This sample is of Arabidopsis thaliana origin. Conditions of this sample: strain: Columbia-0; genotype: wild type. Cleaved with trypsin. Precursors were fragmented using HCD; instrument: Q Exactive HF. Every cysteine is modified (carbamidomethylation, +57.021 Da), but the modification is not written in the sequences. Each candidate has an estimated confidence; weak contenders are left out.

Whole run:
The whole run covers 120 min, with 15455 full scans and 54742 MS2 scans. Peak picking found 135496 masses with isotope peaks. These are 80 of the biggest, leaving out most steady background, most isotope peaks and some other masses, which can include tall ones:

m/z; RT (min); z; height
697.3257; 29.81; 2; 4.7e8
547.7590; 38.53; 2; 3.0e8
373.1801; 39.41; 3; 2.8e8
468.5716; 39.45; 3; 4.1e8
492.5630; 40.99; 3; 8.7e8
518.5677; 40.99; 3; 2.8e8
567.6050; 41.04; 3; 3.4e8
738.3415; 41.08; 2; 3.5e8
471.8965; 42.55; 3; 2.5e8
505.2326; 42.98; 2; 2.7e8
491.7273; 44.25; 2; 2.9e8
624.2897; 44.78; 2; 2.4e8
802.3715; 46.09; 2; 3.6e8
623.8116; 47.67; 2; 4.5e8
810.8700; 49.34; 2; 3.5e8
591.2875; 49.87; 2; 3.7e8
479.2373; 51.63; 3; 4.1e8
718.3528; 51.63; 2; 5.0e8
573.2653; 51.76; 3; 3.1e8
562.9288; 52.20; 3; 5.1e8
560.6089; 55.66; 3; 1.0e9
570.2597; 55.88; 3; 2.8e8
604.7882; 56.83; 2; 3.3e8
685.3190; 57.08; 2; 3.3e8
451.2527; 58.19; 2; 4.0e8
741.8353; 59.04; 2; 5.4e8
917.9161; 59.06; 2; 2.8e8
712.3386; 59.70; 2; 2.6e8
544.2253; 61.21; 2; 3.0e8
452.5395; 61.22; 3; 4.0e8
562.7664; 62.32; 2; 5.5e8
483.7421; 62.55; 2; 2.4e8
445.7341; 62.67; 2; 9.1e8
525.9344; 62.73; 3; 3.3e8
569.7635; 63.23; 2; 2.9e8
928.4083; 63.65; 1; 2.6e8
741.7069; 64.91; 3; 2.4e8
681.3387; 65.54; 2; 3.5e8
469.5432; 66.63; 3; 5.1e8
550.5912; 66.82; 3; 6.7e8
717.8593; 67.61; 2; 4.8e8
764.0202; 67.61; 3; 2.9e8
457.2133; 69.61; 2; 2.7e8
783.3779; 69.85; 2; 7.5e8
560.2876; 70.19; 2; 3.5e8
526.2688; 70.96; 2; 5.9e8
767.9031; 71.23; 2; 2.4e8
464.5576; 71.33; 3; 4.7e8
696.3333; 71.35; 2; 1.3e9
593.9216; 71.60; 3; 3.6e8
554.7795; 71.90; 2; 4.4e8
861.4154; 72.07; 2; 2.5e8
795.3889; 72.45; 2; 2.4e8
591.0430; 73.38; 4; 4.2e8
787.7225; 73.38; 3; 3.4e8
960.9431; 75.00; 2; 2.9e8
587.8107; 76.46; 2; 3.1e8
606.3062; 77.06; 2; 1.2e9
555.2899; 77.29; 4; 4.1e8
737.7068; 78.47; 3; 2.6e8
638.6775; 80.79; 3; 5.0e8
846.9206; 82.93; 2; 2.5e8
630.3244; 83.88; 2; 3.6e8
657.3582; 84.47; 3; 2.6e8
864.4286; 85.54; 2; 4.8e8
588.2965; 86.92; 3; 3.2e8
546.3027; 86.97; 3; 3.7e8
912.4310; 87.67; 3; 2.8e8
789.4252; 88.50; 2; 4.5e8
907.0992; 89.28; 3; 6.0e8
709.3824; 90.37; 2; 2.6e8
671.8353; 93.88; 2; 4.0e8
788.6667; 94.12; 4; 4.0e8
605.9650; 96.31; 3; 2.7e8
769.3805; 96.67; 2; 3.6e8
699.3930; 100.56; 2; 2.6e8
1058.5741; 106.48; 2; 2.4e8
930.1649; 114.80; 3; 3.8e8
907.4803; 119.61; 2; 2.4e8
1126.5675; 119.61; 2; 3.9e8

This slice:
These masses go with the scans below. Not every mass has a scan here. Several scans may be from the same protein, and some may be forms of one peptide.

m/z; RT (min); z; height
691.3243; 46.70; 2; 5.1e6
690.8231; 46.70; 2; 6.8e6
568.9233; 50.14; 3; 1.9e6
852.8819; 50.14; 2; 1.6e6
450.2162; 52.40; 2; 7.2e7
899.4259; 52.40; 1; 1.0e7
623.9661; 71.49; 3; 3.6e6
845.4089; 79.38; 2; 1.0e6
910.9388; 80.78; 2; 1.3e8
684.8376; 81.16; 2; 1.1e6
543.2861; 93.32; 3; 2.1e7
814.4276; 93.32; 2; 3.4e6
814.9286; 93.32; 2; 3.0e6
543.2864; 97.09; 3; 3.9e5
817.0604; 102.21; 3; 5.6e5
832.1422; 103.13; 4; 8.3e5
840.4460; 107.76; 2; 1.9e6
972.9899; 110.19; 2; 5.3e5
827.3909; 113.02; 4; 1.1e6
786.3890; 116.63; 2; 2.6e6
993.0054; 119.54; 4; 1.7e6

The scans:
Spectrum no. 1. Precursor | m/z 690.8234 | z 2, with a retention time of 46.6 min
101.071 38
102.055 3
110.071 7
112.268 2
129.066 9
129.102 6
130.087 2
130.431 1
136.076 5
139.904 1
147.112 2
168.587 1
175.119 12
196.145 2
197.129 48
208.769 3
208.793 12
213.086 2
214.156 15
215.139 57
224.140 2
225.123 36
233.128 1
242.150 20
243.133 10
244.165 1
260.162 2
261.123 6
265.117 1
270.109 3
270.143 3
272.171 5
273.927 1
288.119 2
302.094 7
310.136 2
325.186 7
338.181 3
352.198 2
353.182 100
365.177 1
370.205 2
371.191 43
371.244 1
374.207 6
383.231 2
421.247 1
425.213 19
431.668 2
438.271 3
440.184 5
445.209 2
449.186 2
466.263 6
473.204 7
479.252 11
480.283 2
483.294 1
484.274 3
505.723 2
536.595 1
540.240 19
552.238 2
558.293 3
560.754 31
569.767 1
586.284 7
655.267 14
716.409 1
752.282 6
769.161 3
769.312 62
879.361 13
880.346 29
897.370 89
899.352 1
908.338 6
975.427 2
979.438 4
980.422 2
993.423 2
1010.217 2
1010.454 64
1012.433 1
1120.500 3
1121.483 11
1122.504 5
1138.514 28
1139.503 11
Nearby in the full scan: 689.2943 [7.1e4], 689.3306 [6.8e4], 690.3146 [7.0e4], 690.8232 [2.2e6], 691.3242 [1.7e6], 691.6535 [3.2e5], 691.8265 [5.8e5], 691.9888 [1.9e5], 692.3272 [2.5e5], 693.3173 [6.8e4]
Call: EIQIQNDDSYR
Probability correct: 0.99
Protein: HAD-superfamily hydrolase, subfamily IG, 5'-nucleotidase (At2g23890, A0A178VR03)
Ions assigned: 175.119 is y1, 338.181 is y2, 425.213 is y3, 540.240 is y4, 655.267 is y5, 769.312 is y6, 897.370 is y7, 449.186 is y7^2+, 1010.454 is y8, 505.723 is y8^2+, 1138.514 is y9, 569.767 is y9^2+, 243.133 is b2, 371.191 is b3, 484.274 is b4, 752.282 is y6-NH3, 879.361 is y7-H2O, 880.346 is y7-NH3, 440.184 is y7-H2O^2+, 993.423 is y8-NH3, 1120.500 is y9-H2O, 1121.483 is y9-NH3, 560.754 is y9-H2O^2+, 225.123 is b2-H2O, 353.182 is b3-H2O, 466.263 is b4-H2O, 102.055 is a1, 215.139 is a2, 214.156 is internal IQ-CO, 242.150 is internal IQ, 370.205 is internal QIQ, 483.294 is internal IQIQ, 101.071 is imm Q, 136.076 is imm Y

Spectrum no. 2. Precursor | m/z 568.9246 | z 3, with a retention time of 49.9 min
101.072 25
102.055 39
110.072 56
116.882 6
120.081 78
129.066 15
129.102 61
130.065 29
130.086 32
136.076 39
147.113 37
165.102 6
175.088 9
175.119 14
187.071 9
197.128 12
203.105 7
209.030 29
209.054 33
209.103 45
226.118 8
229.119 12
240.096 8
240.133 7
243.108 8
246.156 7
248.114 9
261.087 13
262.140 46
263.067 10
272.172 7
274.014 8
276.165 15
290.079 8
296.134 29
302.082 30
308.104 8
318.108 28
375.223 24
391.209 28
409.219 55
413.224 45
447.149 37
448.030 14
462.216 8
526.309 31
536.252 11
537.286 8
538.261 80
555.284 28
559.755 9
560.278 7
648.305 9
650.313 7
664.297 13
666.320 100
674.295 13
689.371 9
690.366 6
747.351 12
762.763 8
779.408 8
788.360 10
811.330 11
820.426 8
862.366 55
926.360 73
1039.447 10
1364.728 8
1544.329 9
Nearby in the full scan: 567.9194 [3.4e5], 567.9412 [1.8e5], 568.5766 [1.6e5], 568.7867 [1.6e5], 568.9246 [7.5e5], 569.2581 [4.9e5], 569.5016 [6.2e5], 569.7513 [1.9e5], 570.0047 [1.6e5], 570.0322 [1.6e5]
Call: HASIEQIDM(+15.99)CEIDK
Probability correct: 0.99
Protein: Spermidine synthase 1 (SPDSYN1, Q9ZUB3)
Ions assigned: 147.113 is y1, 262.140 is y2, 375.223 is y3, 664.297 is y5, 811.330 is y6, 926.360 is y7, 1039.447 is y8, 209.103 is b2, 296.134 is b3, 409.219 is b4, 538.261 is b5, 666.320 is b6, 779.408 is b7, 129.102 is y1-H2O, 130.086 is y1-NH3, 862.366 is y7-CH4SO, 391.209 is b4-H2O, 648.305 is b6-H2O, 229.119 is internal ID, 263.067 is internal DM(+15.99), 290.079 is internal CE, 101.072 is imm Q, 102.055 is imm E, 110.072 is imm H

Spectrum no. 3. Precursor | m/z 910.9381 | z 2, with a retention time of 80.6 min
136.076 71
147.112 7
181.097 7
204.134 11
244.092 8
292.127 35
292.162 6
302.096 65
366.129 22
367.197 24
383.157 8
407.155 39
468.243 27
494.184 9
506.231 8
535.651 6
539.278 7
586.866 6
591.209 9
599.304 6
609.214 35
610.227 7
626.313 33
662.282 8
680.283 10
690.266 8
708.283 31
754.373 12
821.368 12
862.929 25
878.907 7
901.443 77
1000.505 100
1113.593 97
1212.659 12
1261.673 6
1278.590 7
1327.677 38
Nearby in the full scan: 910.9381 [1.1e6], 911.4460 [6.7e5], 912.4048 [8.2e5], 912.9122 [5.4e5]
Call: SDYQDVIVFQSATYGK
Probability correct: 0.99
Protein: Spermidine synthase 1 (SPDSYN1, Q9ZUB3) (or a close relative)
Ions assigned: 147.112 is y1, 204.134 is y2, 367.197 is y3, 468.243 is y4, 539.278 is y5, 626.313 is y6, 754.373 is y7, 901.443 is y8, 1000.505 is y9, 1113.593 is y10, 1212.659 is y11, 1327.677 is y12, 366.129 is b3, 494.184 is b4, 609.214 is b5, 708.283 is b6, 821.368 is b7, 591.209 is b5-H2O, 690.266 is b6-H2O, 680.283 is a6, 244.092 is internal QD, 292.127 is internal YQ, 407.155 is internal DYQ, 136.076 is imm Y

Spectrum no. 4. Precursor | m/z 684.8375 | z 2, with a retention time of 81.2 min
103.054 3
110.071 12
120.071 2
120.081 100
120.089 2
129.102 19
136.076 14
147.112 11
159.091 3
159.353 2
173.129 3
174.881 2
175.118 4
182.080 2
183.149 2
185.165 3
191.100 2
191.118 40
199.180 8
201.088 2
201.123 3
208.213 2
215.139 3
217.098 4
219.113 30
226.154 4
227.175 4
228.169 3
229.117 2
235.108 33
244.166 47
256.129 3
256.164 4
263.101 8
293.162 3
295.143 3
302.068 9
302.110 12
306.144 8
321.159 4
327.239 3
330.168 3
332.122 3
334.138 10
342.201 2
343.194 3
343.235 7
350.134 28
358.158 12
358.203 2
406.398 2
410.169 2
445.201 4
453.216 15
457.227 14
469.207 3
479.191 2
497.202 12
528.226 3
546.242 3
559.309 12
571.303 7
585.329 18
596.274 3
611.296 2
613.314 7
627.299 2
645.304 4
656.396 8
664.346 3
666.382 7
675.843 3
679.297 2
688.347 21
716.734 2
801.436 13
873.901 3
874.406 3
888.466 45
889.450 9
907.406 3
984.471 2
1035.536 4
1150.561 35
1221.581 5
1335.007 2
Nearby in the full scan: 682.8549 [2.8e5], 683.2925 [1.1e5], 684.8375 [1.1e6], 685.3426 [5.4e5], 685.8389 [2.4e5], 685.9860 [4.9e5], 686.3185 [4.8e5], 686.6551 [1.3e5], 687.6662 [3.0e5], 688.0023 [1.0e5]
Call: FAN(+0.98)FSIESEVPK
Probability correct: 0.99
Protein: Glutathione S-transferase U19 (GSTU19, Q9ZRW8)
Ions assigned: 147.112 is y1, 244.166 is y2, 343.235 is y3, 559.309 is y5, 688.347 is y6, 801.436 is y7, 888.466 is y8, 1035.536 is y9, 1150.561 is y10, 1221.581 is y11, 611.296 is y11^2+, 219.113 is b2, 334.138 is b3, 129.102 is y1-H2O, 226.154 is y2-H2O, 191.118 is a2, 306.144 is a3, 173.129 is internal SI-CO, 201.123 is internal SI, 217.098 is internal FS-H2O, 229.117 is internal EV, 235.108 is internal FS, 263.101 is internal N(+0.98)F, 330.168 is internal SIE, 332.122 is internal N(+0.98)FS-H2O, 350.134 is internal N(+0.98)FS, 120.081 is imm F

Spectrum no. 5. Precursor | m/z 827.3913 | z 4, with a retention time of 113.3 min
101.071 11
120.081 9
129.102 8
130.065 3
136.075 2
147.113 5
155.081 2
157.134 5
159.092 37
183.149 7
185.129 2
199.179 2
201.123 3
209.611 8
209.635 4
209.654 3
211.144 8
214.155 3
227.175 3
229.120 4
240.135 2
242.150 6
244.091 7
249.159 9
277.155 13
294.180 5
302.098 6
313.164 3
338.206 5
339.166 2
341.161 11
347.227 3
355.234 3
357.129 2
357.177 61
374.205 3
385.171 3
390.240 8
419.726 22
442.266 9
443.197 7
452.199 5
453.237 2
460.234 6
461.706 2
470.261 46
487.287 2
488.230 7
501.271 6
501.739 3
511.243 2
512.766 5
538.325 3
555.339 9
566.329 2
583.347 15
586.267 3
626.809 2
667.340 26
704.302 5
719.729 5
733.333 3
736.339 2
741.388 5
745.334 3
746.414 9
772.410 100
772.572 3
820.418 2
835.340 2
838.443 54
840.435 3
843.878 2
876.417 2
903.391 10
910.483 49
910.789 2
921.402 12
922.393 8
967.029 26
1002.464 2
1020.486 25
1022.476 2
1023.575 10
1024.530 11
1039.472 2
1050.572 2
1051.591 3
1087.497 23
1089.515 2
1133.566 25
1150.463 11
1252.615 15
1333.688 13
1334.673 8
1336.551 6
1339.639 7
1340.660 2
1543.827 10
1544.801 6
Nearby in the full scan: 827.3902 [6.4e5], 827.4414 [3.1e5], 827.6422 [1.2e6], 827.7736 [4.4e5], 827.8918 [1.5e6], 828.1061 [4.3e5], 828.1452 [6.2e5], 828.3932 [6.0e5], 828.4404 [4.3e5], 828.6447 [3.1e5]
Call: KEPACFSTVIPGWFSEMSPMWPGEAHSLK
Probability correct: 0.90
Protein: Spermidine synthase 1 (SPDSYN1, Q9ZUB3)
Ions assigned: 147.113 is y1, 347.227 is y3, 741.388 is y7, 838.443 is y8, 419.726 is y8^2+, 1024.530 is y9, 512.766 is y9^2+, 1252.615 is y11, 626.809 is y11^2+, 1339.639 is y12, 843.878 is y15^2+, 1087.497 is y19^2+, 586.267 is b5, 733.333 is b6, 921.402 is b8, 1020.486 is b9, 1133.566 is b10, 129.102 is y1-H2O, 667.340 is y6-NH3, 820.418 is y8-H2O, 240.135 is b2-H2O, 903.391 is b8-H2O, 452.199 is b8-H2O^2+, 1002.464 is b9-H2O, 501.739 is b9-H2O^2+, 341.161 is internal PGW, 488.230 is internal PGWF, 704.302 is internal PGWFSE, 120.081 is imm F, 159.092 is imm W

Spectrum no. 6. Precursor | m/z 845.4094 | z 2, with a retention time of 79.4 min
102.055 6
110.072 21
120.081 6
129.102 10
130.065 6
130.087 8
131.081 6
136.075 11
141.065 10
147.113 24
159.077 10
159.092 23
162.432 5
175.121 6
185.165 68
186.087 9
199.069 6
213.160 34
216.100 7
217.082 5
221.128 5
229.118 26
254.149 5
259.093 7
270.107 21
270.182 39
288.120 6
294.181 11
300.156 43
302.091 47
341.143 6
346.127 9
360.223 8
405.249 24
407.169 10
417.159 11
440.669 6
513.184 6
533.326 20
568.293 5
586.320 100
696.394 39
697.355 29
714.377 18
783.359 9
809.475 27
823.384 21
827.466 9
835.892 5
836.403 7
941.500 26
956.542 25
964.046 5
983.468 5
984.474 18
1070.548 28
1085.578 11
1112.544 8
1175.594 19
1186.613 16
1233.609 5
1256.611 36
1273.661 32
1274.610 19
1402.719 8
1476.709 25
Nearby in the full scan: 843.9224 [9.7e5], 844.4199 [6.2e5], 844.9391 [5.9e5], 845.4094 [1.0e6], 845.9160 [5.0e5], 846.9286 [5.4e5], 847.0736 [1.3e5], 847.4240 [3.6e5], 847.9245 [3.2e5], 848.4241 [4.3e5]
Call: ASEESTEFIYSTVVK
Probability correct: 0.90
Protein: Serine/threonine-protein kinase ATM (ATM, Q9M3G7)
Ions assigned: 147.113 is y1, 533.326 is y5, 696.394 is y6, 809.475 is y7, 405.249 is y7^2+, 956.542 is y8, 1085.578 is y9, 1186.613 is y10, 1273.661 is y11, 1402.719 is y12, 159.077 is b2, 288.120 is b3, 417.159 is b4, 129.102 is y1-H2O, 130.087 is y1-NH3, 141.065 is b2-H2O, 270.107 is b3-H2O, 131.081 is a2, 836.403 is precursor-H2O^2+, 346.127 is internal SEE, 102.055 is imm E, 120.081 is imm F, 136.075 is imm Y
Probable co-eluting peptide: VIGYWENIQPENVK/2 at m/z 844.94, with 213.160 is b2, 270.182 is b3, 360.223 is y3, 586.320 is y5, 714.377 is y6, 941.500 is y8, 1070.548 is y9, 1476.709 is y12

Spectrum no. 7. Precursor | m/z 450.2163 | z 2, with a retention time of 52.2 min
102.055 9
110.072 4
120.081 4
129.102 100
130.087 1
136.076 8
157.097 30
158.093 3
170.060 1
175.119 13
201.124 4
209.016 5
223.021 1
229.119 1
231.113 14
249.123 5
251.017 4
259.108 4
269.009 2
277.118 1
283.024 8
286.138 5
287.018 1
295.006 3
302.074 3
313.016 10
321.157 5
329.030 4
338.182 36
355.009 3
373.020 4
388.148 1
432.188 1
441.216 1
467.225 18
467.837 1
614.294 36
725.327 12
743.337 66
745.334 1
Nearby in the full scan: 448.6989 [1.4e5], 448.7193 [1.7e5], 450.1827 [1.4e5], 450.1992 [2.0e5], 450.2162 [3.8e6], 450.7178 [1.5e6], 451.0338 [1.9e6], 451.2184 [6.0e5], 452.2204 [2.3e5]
Call: GVEFEYR
Probability correct: 0.99
Protein: Glutathione S-transferase U19 (GSTU19, Q9ZRW8) (or a close relative)
Ions assigned: 175.119 is y1, 338.182 is y2, 467.225 is y3, 614.294 is y4, 743.337 is y5, 157.097 is b2, 286.138 is b3, 158.093 is y1-NH3, 321.157 is y2-NH3, 129.102 is a2, 441.216 is precursor-H2O^2+, 201.124 is internal VE-CO, 229.119 is internal VE, 249.123 is internal EF-CO, 259.108 is internal EF-H2O, 277.118 is internal EF, 102.055 is imm E, 120.081 is imm F, 136.076 is imm Y

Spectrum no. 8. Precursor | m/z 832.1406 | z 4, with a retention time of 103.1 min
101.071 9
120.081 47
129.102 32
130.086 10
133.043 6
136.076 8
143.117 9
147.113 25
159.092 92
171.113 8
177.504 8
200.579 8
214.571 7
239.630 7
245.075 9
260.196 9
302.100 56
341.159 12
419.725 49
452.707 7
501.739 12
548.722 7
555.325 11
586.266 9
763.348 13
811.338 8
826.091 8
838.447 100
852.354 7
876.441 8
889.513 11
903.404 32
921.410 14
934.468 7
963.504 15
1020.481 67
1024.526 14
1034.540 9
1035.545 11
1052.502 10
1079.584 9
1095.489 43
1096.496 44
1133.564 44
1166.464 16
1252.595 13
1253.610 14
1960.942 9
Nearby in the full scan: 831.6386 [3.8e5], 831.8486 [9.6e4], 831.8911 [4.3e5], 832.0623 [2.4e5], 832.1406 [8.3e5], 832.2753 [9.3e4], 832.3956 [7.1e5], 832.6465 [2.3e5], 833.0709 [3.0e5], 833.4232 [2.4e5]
Call: KEPACFSTVIPGWFSEM(+15.99)SPMWPGEAHSLK as its M+3 isotope
Probability correct: 0.70
Other possibilities: KEPACFSTVIPGW(+15.99)FSEMSPMWPGEAHSLK as its M+3 isotope (confidence 0.15); other (confidence 0.15)
Positional isomers that this scan does not fully resolve.
Protein: Spermidine synthase 1 (SPDSYN1, Q9ZUB3), if the peptide is right
Ions assigned (first sequence): 147.113 is y1, 260.196 is y2, 555.325 is y5, 838.447 is y8, 419.725 is y8^2+, 1024.526 is y9, 1095.489 is y19^2+, 586.266 is b5, 921.410 is b8, 1020.481 is b9, 1133.564 is b10, 129.102 is y1-H2O, 130.086 is y1-NH3, 903.404 is b8-H2O, 501.739 is b9-H2O^2+, 341.159 is internal PGW, 120.081 is imm F, 133.043 is imm C(cam), 159.092 is imm W

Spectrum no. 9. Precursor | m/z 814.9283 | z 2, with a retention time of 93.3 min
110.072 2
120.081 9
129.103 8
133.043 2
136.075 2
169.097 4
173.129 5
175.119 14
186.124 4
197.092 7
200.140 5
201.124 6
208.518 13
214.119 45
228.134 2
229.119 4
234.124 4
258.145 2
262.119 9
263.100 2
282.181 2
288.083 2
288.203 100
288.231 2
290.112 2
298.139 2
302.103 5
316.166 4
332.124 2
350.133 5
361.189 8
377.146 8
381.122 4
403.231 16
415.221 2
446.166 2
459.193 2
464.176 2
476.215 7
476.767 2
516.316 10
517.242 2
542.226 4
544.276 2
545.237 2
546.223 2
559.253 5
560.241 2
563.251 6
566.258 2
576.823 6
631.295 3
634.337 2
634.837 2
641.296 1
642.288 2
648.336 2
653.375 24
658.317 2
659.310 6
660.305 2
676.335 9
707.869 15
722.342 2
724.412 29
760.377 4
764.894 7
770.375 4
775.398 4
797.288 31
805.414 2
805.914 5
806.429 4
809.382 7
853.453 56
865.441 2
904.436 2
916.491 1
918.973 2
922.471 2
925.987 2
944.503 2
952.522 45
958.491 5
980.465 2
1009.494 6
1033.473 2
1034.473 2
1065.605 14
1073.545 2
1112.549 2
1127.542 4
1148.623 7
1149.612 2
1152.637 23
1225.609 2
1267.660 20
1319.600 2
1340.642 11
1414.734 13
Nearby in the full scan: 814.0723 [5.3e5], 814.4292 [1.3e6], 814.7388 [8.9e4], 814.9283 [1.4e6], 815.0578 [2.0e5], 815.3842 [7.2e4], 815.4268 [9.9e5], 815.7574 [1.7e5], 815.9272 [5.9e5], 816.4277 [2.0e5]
Call: VNFDSLVEAHIDLR as its M+1 isotope
Probability correct: 0.99
Protein: F-box/LRR-repeat protein At4g14096 (At4g14096, Q94B46)
Ions assigned: 175.119 is y1, 288.203 is y2, 403.231 is y3, 516.316 is y4, 653.375 is y5, 724.412 is y6, 853.453 is y7, 952.522 is y8, 476.767 is y8^2+, 1065.605 is y9, 1152.637 is y10, 576.823 is y10^2+, 1267.660 is y11, 634.337 is y11^2+, 1414.734 is y12, 707.869 is y12^2+, 764.894 is y13^2+, 214.119 is b2, 361.189 is b3, 476.215 is b4, 563.251 is b5, 676.335 is b6, 775.398 is b7, 904.436 is b8, 1112.549 is b10, 1225.609 is b11, 1340.642 is b12, 197.092 is b2-NH3, 459.193 is b4-NH3, 545.237 is b5-H2O, 546.223 is b5-NH3, 658.317 is b6-H2O, 659.310 is b6-NH3, 186.124 is a2, 648.336 is a6, 805.414 is precursor-H2O^2+, 805.914 is precursor-NH3^2+, 173.129 is internal SL-CO, 201.124 is internal SL, 229.119 is internal VE, 234.124 is internal NF-CO, 262.119 is internal NF, 332.124 is internal FDS-H2O, 350.133 is internal FDS, 377.146 is internal NFD, 415.221 is internal DSLV, 464.176 is internal NFDS, 110.072 is imm H, 120.081 is imm F, 634.837 is y11^2+ iso1

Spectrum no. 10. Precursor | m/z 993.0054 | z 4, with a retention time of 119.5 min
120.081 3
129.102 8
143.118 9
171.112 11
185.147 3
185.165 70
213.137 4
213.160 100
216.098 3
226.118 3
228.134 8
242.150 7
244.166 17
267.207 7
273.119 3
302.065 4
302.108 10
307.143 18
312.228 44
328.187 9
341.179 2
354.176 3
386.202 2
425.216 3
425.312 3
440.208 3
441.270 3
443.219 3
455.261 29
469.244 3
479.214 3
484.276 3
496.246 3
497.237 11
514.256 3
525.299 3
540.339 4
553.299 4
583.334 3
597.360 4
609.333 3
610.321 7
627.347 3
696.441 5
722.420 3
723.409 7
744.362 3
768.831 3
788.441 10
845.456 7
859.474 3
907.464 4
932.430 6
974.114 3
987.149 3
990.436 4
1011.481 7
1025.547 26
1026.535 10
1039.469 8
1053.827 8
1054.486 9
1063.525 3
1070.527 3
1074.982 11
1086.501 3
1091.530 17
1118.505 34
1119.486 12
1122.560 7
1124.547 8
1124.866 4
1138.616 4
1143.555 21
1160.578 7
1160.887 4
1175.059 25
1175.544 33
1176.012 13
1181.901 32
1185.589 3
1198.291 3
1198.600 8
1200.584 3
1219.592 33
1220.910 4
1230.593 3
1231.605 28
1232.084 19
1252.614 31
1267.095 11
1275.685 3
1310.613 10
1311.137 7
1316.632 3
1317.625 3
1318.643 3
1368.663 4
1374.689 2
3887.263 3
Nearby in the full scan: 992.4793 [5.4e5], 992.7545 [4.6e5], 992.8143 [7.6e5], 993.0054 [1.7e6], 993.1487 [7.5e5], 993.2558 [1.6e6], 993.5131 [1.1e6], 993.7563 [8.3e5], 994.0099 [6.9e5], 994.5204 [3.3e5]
Call: VLVLDGVIQLTERDECAYQEM(+15.99)ITHLPLCSIPNPK as its M+1 isotope
Probability correct: 0.85
Other possibilities: other (confidence 0.15)
Protein: Spermidine synthase 1 (SPDSYN1, Q9ZUB3)
Ions assigned: 244.166 is y2, 455.261 is y4, 228.134 is y4^2+, 328.187 is y6^2+, 1025.547 is y9, 1138.616 is y10, 1275.685 is y11, 1053.827 is y26^3+, 1091.530 is y27^3+, 1124.547 is y28^3+, 1143.555 is y29^3+, 1181.901 is y30^3+, 1219.592 is y31^3+, 1252.614 is y32^3+, 213.160 is b2, 312.228 is b3, 425.312 is b4, 540.339 is b5, 597.360 is b6, 129.102 is y1-H2O, 341.179 is y3-NH3, 185.165 is a2, 242.150 is internal IQ, 441.270 is internal LVLD

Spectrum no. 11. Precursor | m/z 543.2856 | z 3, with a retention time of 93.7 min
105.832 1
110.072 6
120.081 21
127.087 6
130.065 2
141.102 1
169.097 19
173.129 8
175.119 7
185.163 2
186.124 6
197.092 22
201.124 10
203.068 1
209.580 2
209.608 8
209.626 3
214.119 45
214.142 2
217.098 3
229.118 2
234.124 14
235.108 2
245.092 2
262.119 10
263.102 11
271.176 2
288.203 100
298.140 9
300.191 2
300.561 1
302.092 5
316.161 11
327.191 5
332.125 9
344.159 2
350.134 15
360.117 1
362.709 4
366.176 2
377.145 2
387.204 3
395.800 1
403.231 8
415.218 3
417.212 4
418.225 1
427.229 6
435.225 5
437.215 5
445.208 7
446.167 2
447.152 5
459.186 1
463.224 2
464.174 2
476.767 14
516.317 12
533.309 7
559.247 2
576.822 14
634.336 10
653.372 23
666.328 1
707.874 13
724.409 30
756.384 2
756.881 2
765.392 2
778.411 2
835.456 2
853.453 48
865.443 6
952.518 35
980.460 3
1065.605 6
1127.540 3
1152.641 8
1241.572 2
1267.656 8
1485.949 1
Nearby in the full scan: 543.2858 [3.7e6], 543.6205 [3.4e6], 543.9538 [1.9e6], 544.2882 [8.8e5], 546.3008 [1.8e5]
Call: VNFDSLVEAHIDLR
Probability correct: 0.99
Protein: F-box/LRR-repeat protein At4g14096 (At4g14096, Q94B46)
Ions assigned: 175.119 is y1, 288.203 is y2, 403.231 is y3, 516.317 is y4, 653.372 is y5, 327.191 is y5^2+, 724.409 is y6, 362.709 is y6^2+, 853.453 is y7, 427.229 is y7^2+, 952.518 is y8, 476.767 is y8^2+, 1065.605 is y9, 533.309 is y9^2+, 1152.641 is y10, 576.822 is y10^2+, 1267.656 is y11, 634.336 is y11^2+, 707.874 is y12^2+, 214.119 is b2, 271.176 is y2-NH3, 418.225 is y7-H2O^2+, 756.384 is y13-NH3^2+, 197.092 is b2-NH3, 344.159 is b3-NH3, 459.186 is b4-NH3, 186.124 is a2, 173.129 is internal SL-CO, 201.124 is internal SL, 203.068 is internal DS, 229.118 is internal VE, 234.124 is internal NF-CO, 235.108 is internal FD-CO, 262.119 is internal NF, 263.102 is internal FD, 300.191 is internal SLV, 332.125 is internal FDS-H2O, 350.134 is internal FDS, 366.176 is internal HID, 377.145 is internal NFD, 415.218 is internal DSLV, 437.215 is internal VEAH, 464.174 is internal NFDS, 110.072 is imm H, 120.081 is imm F, 756.881 is y13-NH3^2+ iso1

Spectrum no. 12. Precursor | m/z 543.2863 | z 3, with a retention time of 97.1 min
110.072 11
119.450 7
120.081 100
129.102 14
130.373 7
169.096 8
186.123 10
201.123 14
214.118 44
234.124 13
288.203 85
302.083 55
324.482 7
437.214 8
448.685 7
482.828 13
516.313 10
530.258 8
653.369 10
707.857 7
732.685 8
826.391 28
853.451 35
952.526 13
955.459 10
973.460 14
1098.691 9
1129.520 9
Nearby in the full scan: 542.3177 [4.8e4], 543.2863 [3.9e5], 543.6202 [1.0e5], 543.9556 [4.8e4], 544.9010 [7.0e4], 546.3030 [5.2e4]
Same precursor as scan 11, but 3 min later. The peaks in common include that scan's b2, y2, y4, y5, y7 and y8.
Call: VNFDSLVEAHIDLR
Probability correct: 0.90
Protein: F-box/LRR-repeat protein At4g14096 (At4g14096, Q94B46)
Ions assigned: 288.203 is y2, 516.313 is y4, 653.369 is y5, 853.451 is y7, 952.526 is y8, 214.118 is b2, 186.123 is a2, 201.123 is internal SL, 437.214 is internal VEAH, 110.072 is imm H, 120.081 is imm F

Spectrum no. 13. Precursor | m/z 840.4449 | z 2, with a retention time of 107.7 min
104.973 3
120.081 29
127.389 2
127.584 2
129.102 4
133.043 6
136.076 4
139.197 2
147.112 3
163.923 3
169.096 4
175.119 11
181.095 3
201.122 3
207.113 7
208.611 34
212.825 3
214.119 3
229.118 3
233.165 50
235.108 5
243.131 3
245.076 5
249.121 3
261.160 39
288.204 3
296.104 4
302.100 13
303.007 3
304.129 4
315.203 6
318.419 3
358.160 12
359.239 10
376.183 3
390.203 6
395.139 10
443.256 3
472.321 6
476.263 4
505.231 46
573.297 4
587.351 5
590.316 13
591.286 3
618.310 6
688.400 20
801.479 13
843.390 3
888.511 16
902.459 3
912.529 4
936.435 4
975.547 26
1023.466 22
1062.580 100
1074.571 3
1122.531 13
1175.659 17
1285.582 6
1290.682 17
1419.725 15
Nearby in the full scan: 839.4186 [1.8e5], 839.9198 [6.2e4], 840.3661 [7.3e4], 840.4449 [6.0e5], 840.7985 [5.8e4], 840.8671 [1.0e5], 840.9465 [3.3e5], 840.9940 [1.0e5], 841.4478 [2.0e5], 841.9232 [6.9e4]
Call: FLEDISSSLTDLAIR
Probability correct: 0.99
Protein: Probable thimet oligopeptidase (At1g67690, F4HTQ1)
Ions assigned: 175.119 is y1, 288.204 is y2, 359.239 is y3, 472.321 is y4, 587.351 is y5, 688.400 is y6, 801.479 is y7, 888.511 is y8, 975.547 is y9, 1062.580 is y10, 1175.659 is y11, 1290.682 is y12, 1419.725 is y13, 261.160 is b2, 390.203 is b3, 505.231 is b4, 618.310 is b5, 233.165 is a2, 590.316 is a5, 201.122 is internal IS, 229.118 is internal DI, 243.131 is internal LE, 245.076 is internal ED, 358.160 is internal LED, 120.081 is imm F

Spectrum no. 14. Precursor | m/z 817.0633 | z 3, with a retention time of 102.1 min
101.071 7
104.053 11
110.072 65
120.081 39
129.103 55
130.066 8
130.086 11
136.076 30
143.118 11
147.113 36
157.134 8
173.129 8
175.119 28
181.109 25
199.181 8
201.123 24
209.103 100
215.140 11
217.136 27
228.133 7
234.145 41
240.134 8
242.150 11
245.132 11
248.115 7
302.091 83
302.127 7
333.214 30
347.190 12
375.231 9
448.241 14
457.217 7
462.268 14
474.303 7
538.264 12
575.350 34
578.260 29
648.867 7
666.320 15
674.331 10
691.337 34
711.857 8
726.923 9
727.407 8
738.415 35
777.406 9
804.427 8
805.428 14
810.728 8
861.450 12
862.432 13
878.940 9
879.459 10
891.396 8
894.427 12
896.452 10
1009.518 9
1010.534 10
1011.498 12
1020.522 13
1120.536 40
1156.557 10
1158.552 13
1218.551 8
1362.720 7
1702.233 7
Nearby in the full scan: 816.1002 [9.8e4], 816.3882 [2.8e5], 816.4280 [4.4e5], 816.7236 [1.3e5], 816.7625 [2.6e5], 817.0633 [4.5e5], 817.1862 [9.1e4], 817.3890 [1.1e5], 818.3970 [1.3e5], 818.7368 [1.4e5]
Call: HASIEQIDMCEIDKMVVDVSK as its M+2 isotope
Probability correct: 0.99
Protein: Spermidine synthase 1 (SPDSYN1, Q9ZUB3)
Ions assigned: 147.113 is y1, 234.145 is y2, 333.214 is y3, 448.241 is y4, 711.857 is y12^2+, 209.103 is b2, 538.264 is b5, 666.320 is b6, 894.427 is b8, 129.103 is y1-H2O, 130.086 is y1-NH3, 181.109 is a2, 101.071 is imm Q, 104.053 is imm M, 110.072 is imm H

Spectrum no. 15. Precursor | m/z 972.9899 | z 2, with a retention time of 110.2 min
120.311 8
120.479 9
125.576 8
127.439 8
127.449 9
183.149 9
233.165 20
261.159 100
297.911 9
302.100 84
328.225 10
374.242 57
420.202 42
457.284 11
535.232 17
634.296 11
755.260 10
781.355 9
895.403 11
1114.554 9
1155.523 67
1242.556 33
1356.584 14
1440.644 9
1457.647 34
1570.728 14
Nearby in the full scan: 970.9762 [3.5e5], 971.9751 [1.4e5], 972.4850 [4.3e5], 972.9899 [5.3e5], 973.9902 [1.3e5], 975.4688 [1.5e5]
Call: LFLLTNSPYNFVDGGMR as its M+1 isotope
Probability correct: 0.99
Protein: HAD-superfamily hydrolase, subfamily IG, 5'-nucleotidase (At2g23890, A0A178VR03)
Ions assigned: 420.202 is y4, 535.232 is y5, 634.296 is y6, 895.403 is y8, 1155.523 is y10, 1242.556 is y11, 1356.584 is y12, 1457.647 is y13, 1570.728 is y14, 261.159 is b2, 374.242 is b3, 233.165 is a2, 328.225 is internal LLT

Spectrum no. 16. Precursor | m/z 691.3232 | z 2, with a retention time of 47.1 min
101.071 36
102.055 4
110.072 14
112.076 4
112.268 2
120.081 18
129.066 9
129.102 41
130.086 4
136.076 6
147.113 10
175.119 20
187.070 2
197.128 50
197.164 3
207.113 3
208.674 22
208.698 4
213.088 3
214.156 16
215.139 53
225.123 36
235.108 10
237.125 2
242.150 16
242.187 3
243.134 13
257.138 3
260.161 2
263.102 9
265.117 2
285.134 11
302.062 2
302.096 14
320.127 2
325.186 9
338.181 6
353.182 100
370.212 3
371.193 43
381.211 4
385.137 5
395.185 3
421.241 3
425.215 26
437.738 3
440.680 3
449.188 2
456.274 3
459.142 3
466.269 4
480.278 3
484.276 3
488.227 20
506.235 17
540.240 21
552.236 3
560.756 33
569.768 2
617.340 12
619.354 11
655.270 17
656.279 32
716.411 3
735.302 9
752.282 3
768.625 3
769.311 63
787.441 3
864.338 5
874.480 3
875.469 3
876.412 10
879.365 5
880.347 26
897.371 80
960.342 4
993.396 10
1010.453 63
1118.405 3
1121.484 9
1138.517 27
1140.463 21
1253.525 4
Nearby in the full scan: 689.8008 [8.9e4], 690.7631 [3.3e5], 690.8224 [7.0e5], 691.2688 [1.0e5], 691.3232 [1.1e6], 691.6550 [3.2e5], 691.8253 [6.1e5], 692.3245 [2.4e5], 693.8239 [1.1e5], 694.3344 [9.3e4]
Call: EIQIQNDDSYR as its M+1 isotope
Probability correct: 0.99
Protein: HAD-superfamily hydrolase, subfamily IG, 5'-nucleotidase (At2g23890, A0A178VR03)
Ions assigned: 175.119 is y1, 338.181 is y2, 425.215 is y3, 540.240 is y4, 655.270 is y5, 769.311 is y6, 897.371 is y7, 449.188 is y7^2+, 1010.453 is y8, 1138.517 is y9, 569.768 is y9^2+, 243.134 is b2, 371.193 is b3, 484.276 is b4, 752.282 is y6-NH3, 879.365 is y7-H2O, 880.347 is y7-NH3, 440.680 is y7-NH3^2+, 1121.484 is y9-NH3, 560.756 is y9-H2O^2+, 225.123 is b2-H2O, 353.182 is b3-H2O, 466.269 is b4-H2O, 102.055 is a1, 215.139 is a2, 214.156 is internal IQ-CO, 242.150 is internal IQ, 370.212 is internal QIQ, 101.071 is imm Q, 136.076 is imm Y, 656.279 is y5 iso1

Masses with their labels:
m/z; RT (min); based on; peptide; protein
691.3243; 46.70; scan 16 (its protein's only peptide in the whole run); EIQIQNDDSYR as its M+1 isotope; HAD-superfamily hydrolase, subfamily IG, 5'-nucleotidase (A0A178VR03) (rests on one peptide)
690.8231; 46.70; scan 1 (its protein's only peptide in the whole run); EIQIQNDDSYR; HAD-superfamily hydrolase, subfamily IG, 5'-nucleotidase (A0A178VR03) (rests on one peptide)
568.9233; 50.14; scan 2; HASIEQIDM(+15.99)CEIDK; SPDSYN1
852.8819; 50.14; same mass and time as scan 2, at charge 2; HASIEQIDM(+15.99)CEIDK; SPDSYN1
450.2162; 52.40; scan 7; GVEFEYR; GSTU19 (or a close relative)
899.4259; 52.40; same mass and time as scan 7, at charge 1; GVEFEYR; GSTU19 (or a close relative)
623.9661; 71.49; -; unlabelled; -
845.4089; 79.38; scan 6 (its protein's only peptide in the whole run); ASEESTEFIYSTVVK; ATM (rests on one peptide)
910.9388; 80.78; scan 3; SDYQDVIVFQSATYGK; SPDSYN1 (or a close relative)
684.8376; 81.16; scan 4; FAN(+0.98)FSIESEVPK; GSTU19
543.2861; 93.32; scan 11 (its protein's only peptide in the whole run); VNFDSLVEAHIDLR; At4g14096 (rests on one peptide)
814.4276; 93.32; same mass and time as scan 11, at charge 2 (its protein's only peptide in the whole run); VNFDSLVEAHIDLR; At4g14096 (rests on one peptide)
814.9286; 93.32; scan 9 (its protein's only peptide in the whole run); VNFDSLVEAHIDLR as its M+1 isotope; At4g14096 (rests on one peptide)
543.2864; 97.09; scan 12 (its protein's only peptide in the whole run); VNFDSLVEAHIDLR; At4g14096 (rests on one peptide)
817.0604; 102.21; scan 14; HASIEQIDMCEIDKMVVDVSK as its M+2 isotope; SPDSYN1
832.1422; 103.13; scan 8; KEPACFSTVIPGWFSEM(+15.99)SPMWPGEAHSLK as its M+3 isotope (uncertain); SPDSYN1, if the peptide is right
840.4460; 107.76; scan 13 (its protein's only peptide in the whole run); FLEDISSSLTDLAIR; At1g67690 (rests on one peptide)
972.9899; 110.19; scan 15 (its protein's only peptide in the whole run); LFLLTNSPYNFVDGGMR as its M+1 isotope; HAD-superfamily hydrolase, subfamily IG, 5'-nucleotidase (A0A178VR03) (rests on one peptide)
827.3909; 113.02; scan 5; KEPACFSTVIPGWFSEMSPMWPGEAHSLK; SPDSYN1
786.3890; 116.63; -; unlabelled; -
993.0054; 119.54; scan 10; VLVLDGVIQLTERDECAYQEM(+15.99)ITHLPLCSIPNPK as its M+1 isotope; SPDSYN1

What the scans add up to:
- Scans 1, 15 and 16: 2 peptides of HAD-superfamily hydrolase, subfamily IG, 5'-nucleotidase (At2g23890, A0A178VR03). These scans cover residues 324-340 and 450-460 of its 578 residues.
- Scans 2, 3, 5, 10 and 14: 5 peptides of Spermidine synthase 1 (SPDSYN1, Q9ZUB3). These scans cover residues 35-63, 73-122 and 141-161 of its 334 residues. 1 of the peptides could also come from a close relative. Scan 8 may belong here too.
- Scans 4 and 7: 2 peptides of Glutathione S-transferase U19 (GSTU19, Q9ZRW8). These scans cover residues 27-33 and 170-181 of its 219 residues. 1 of the peptides could also come from a close relative.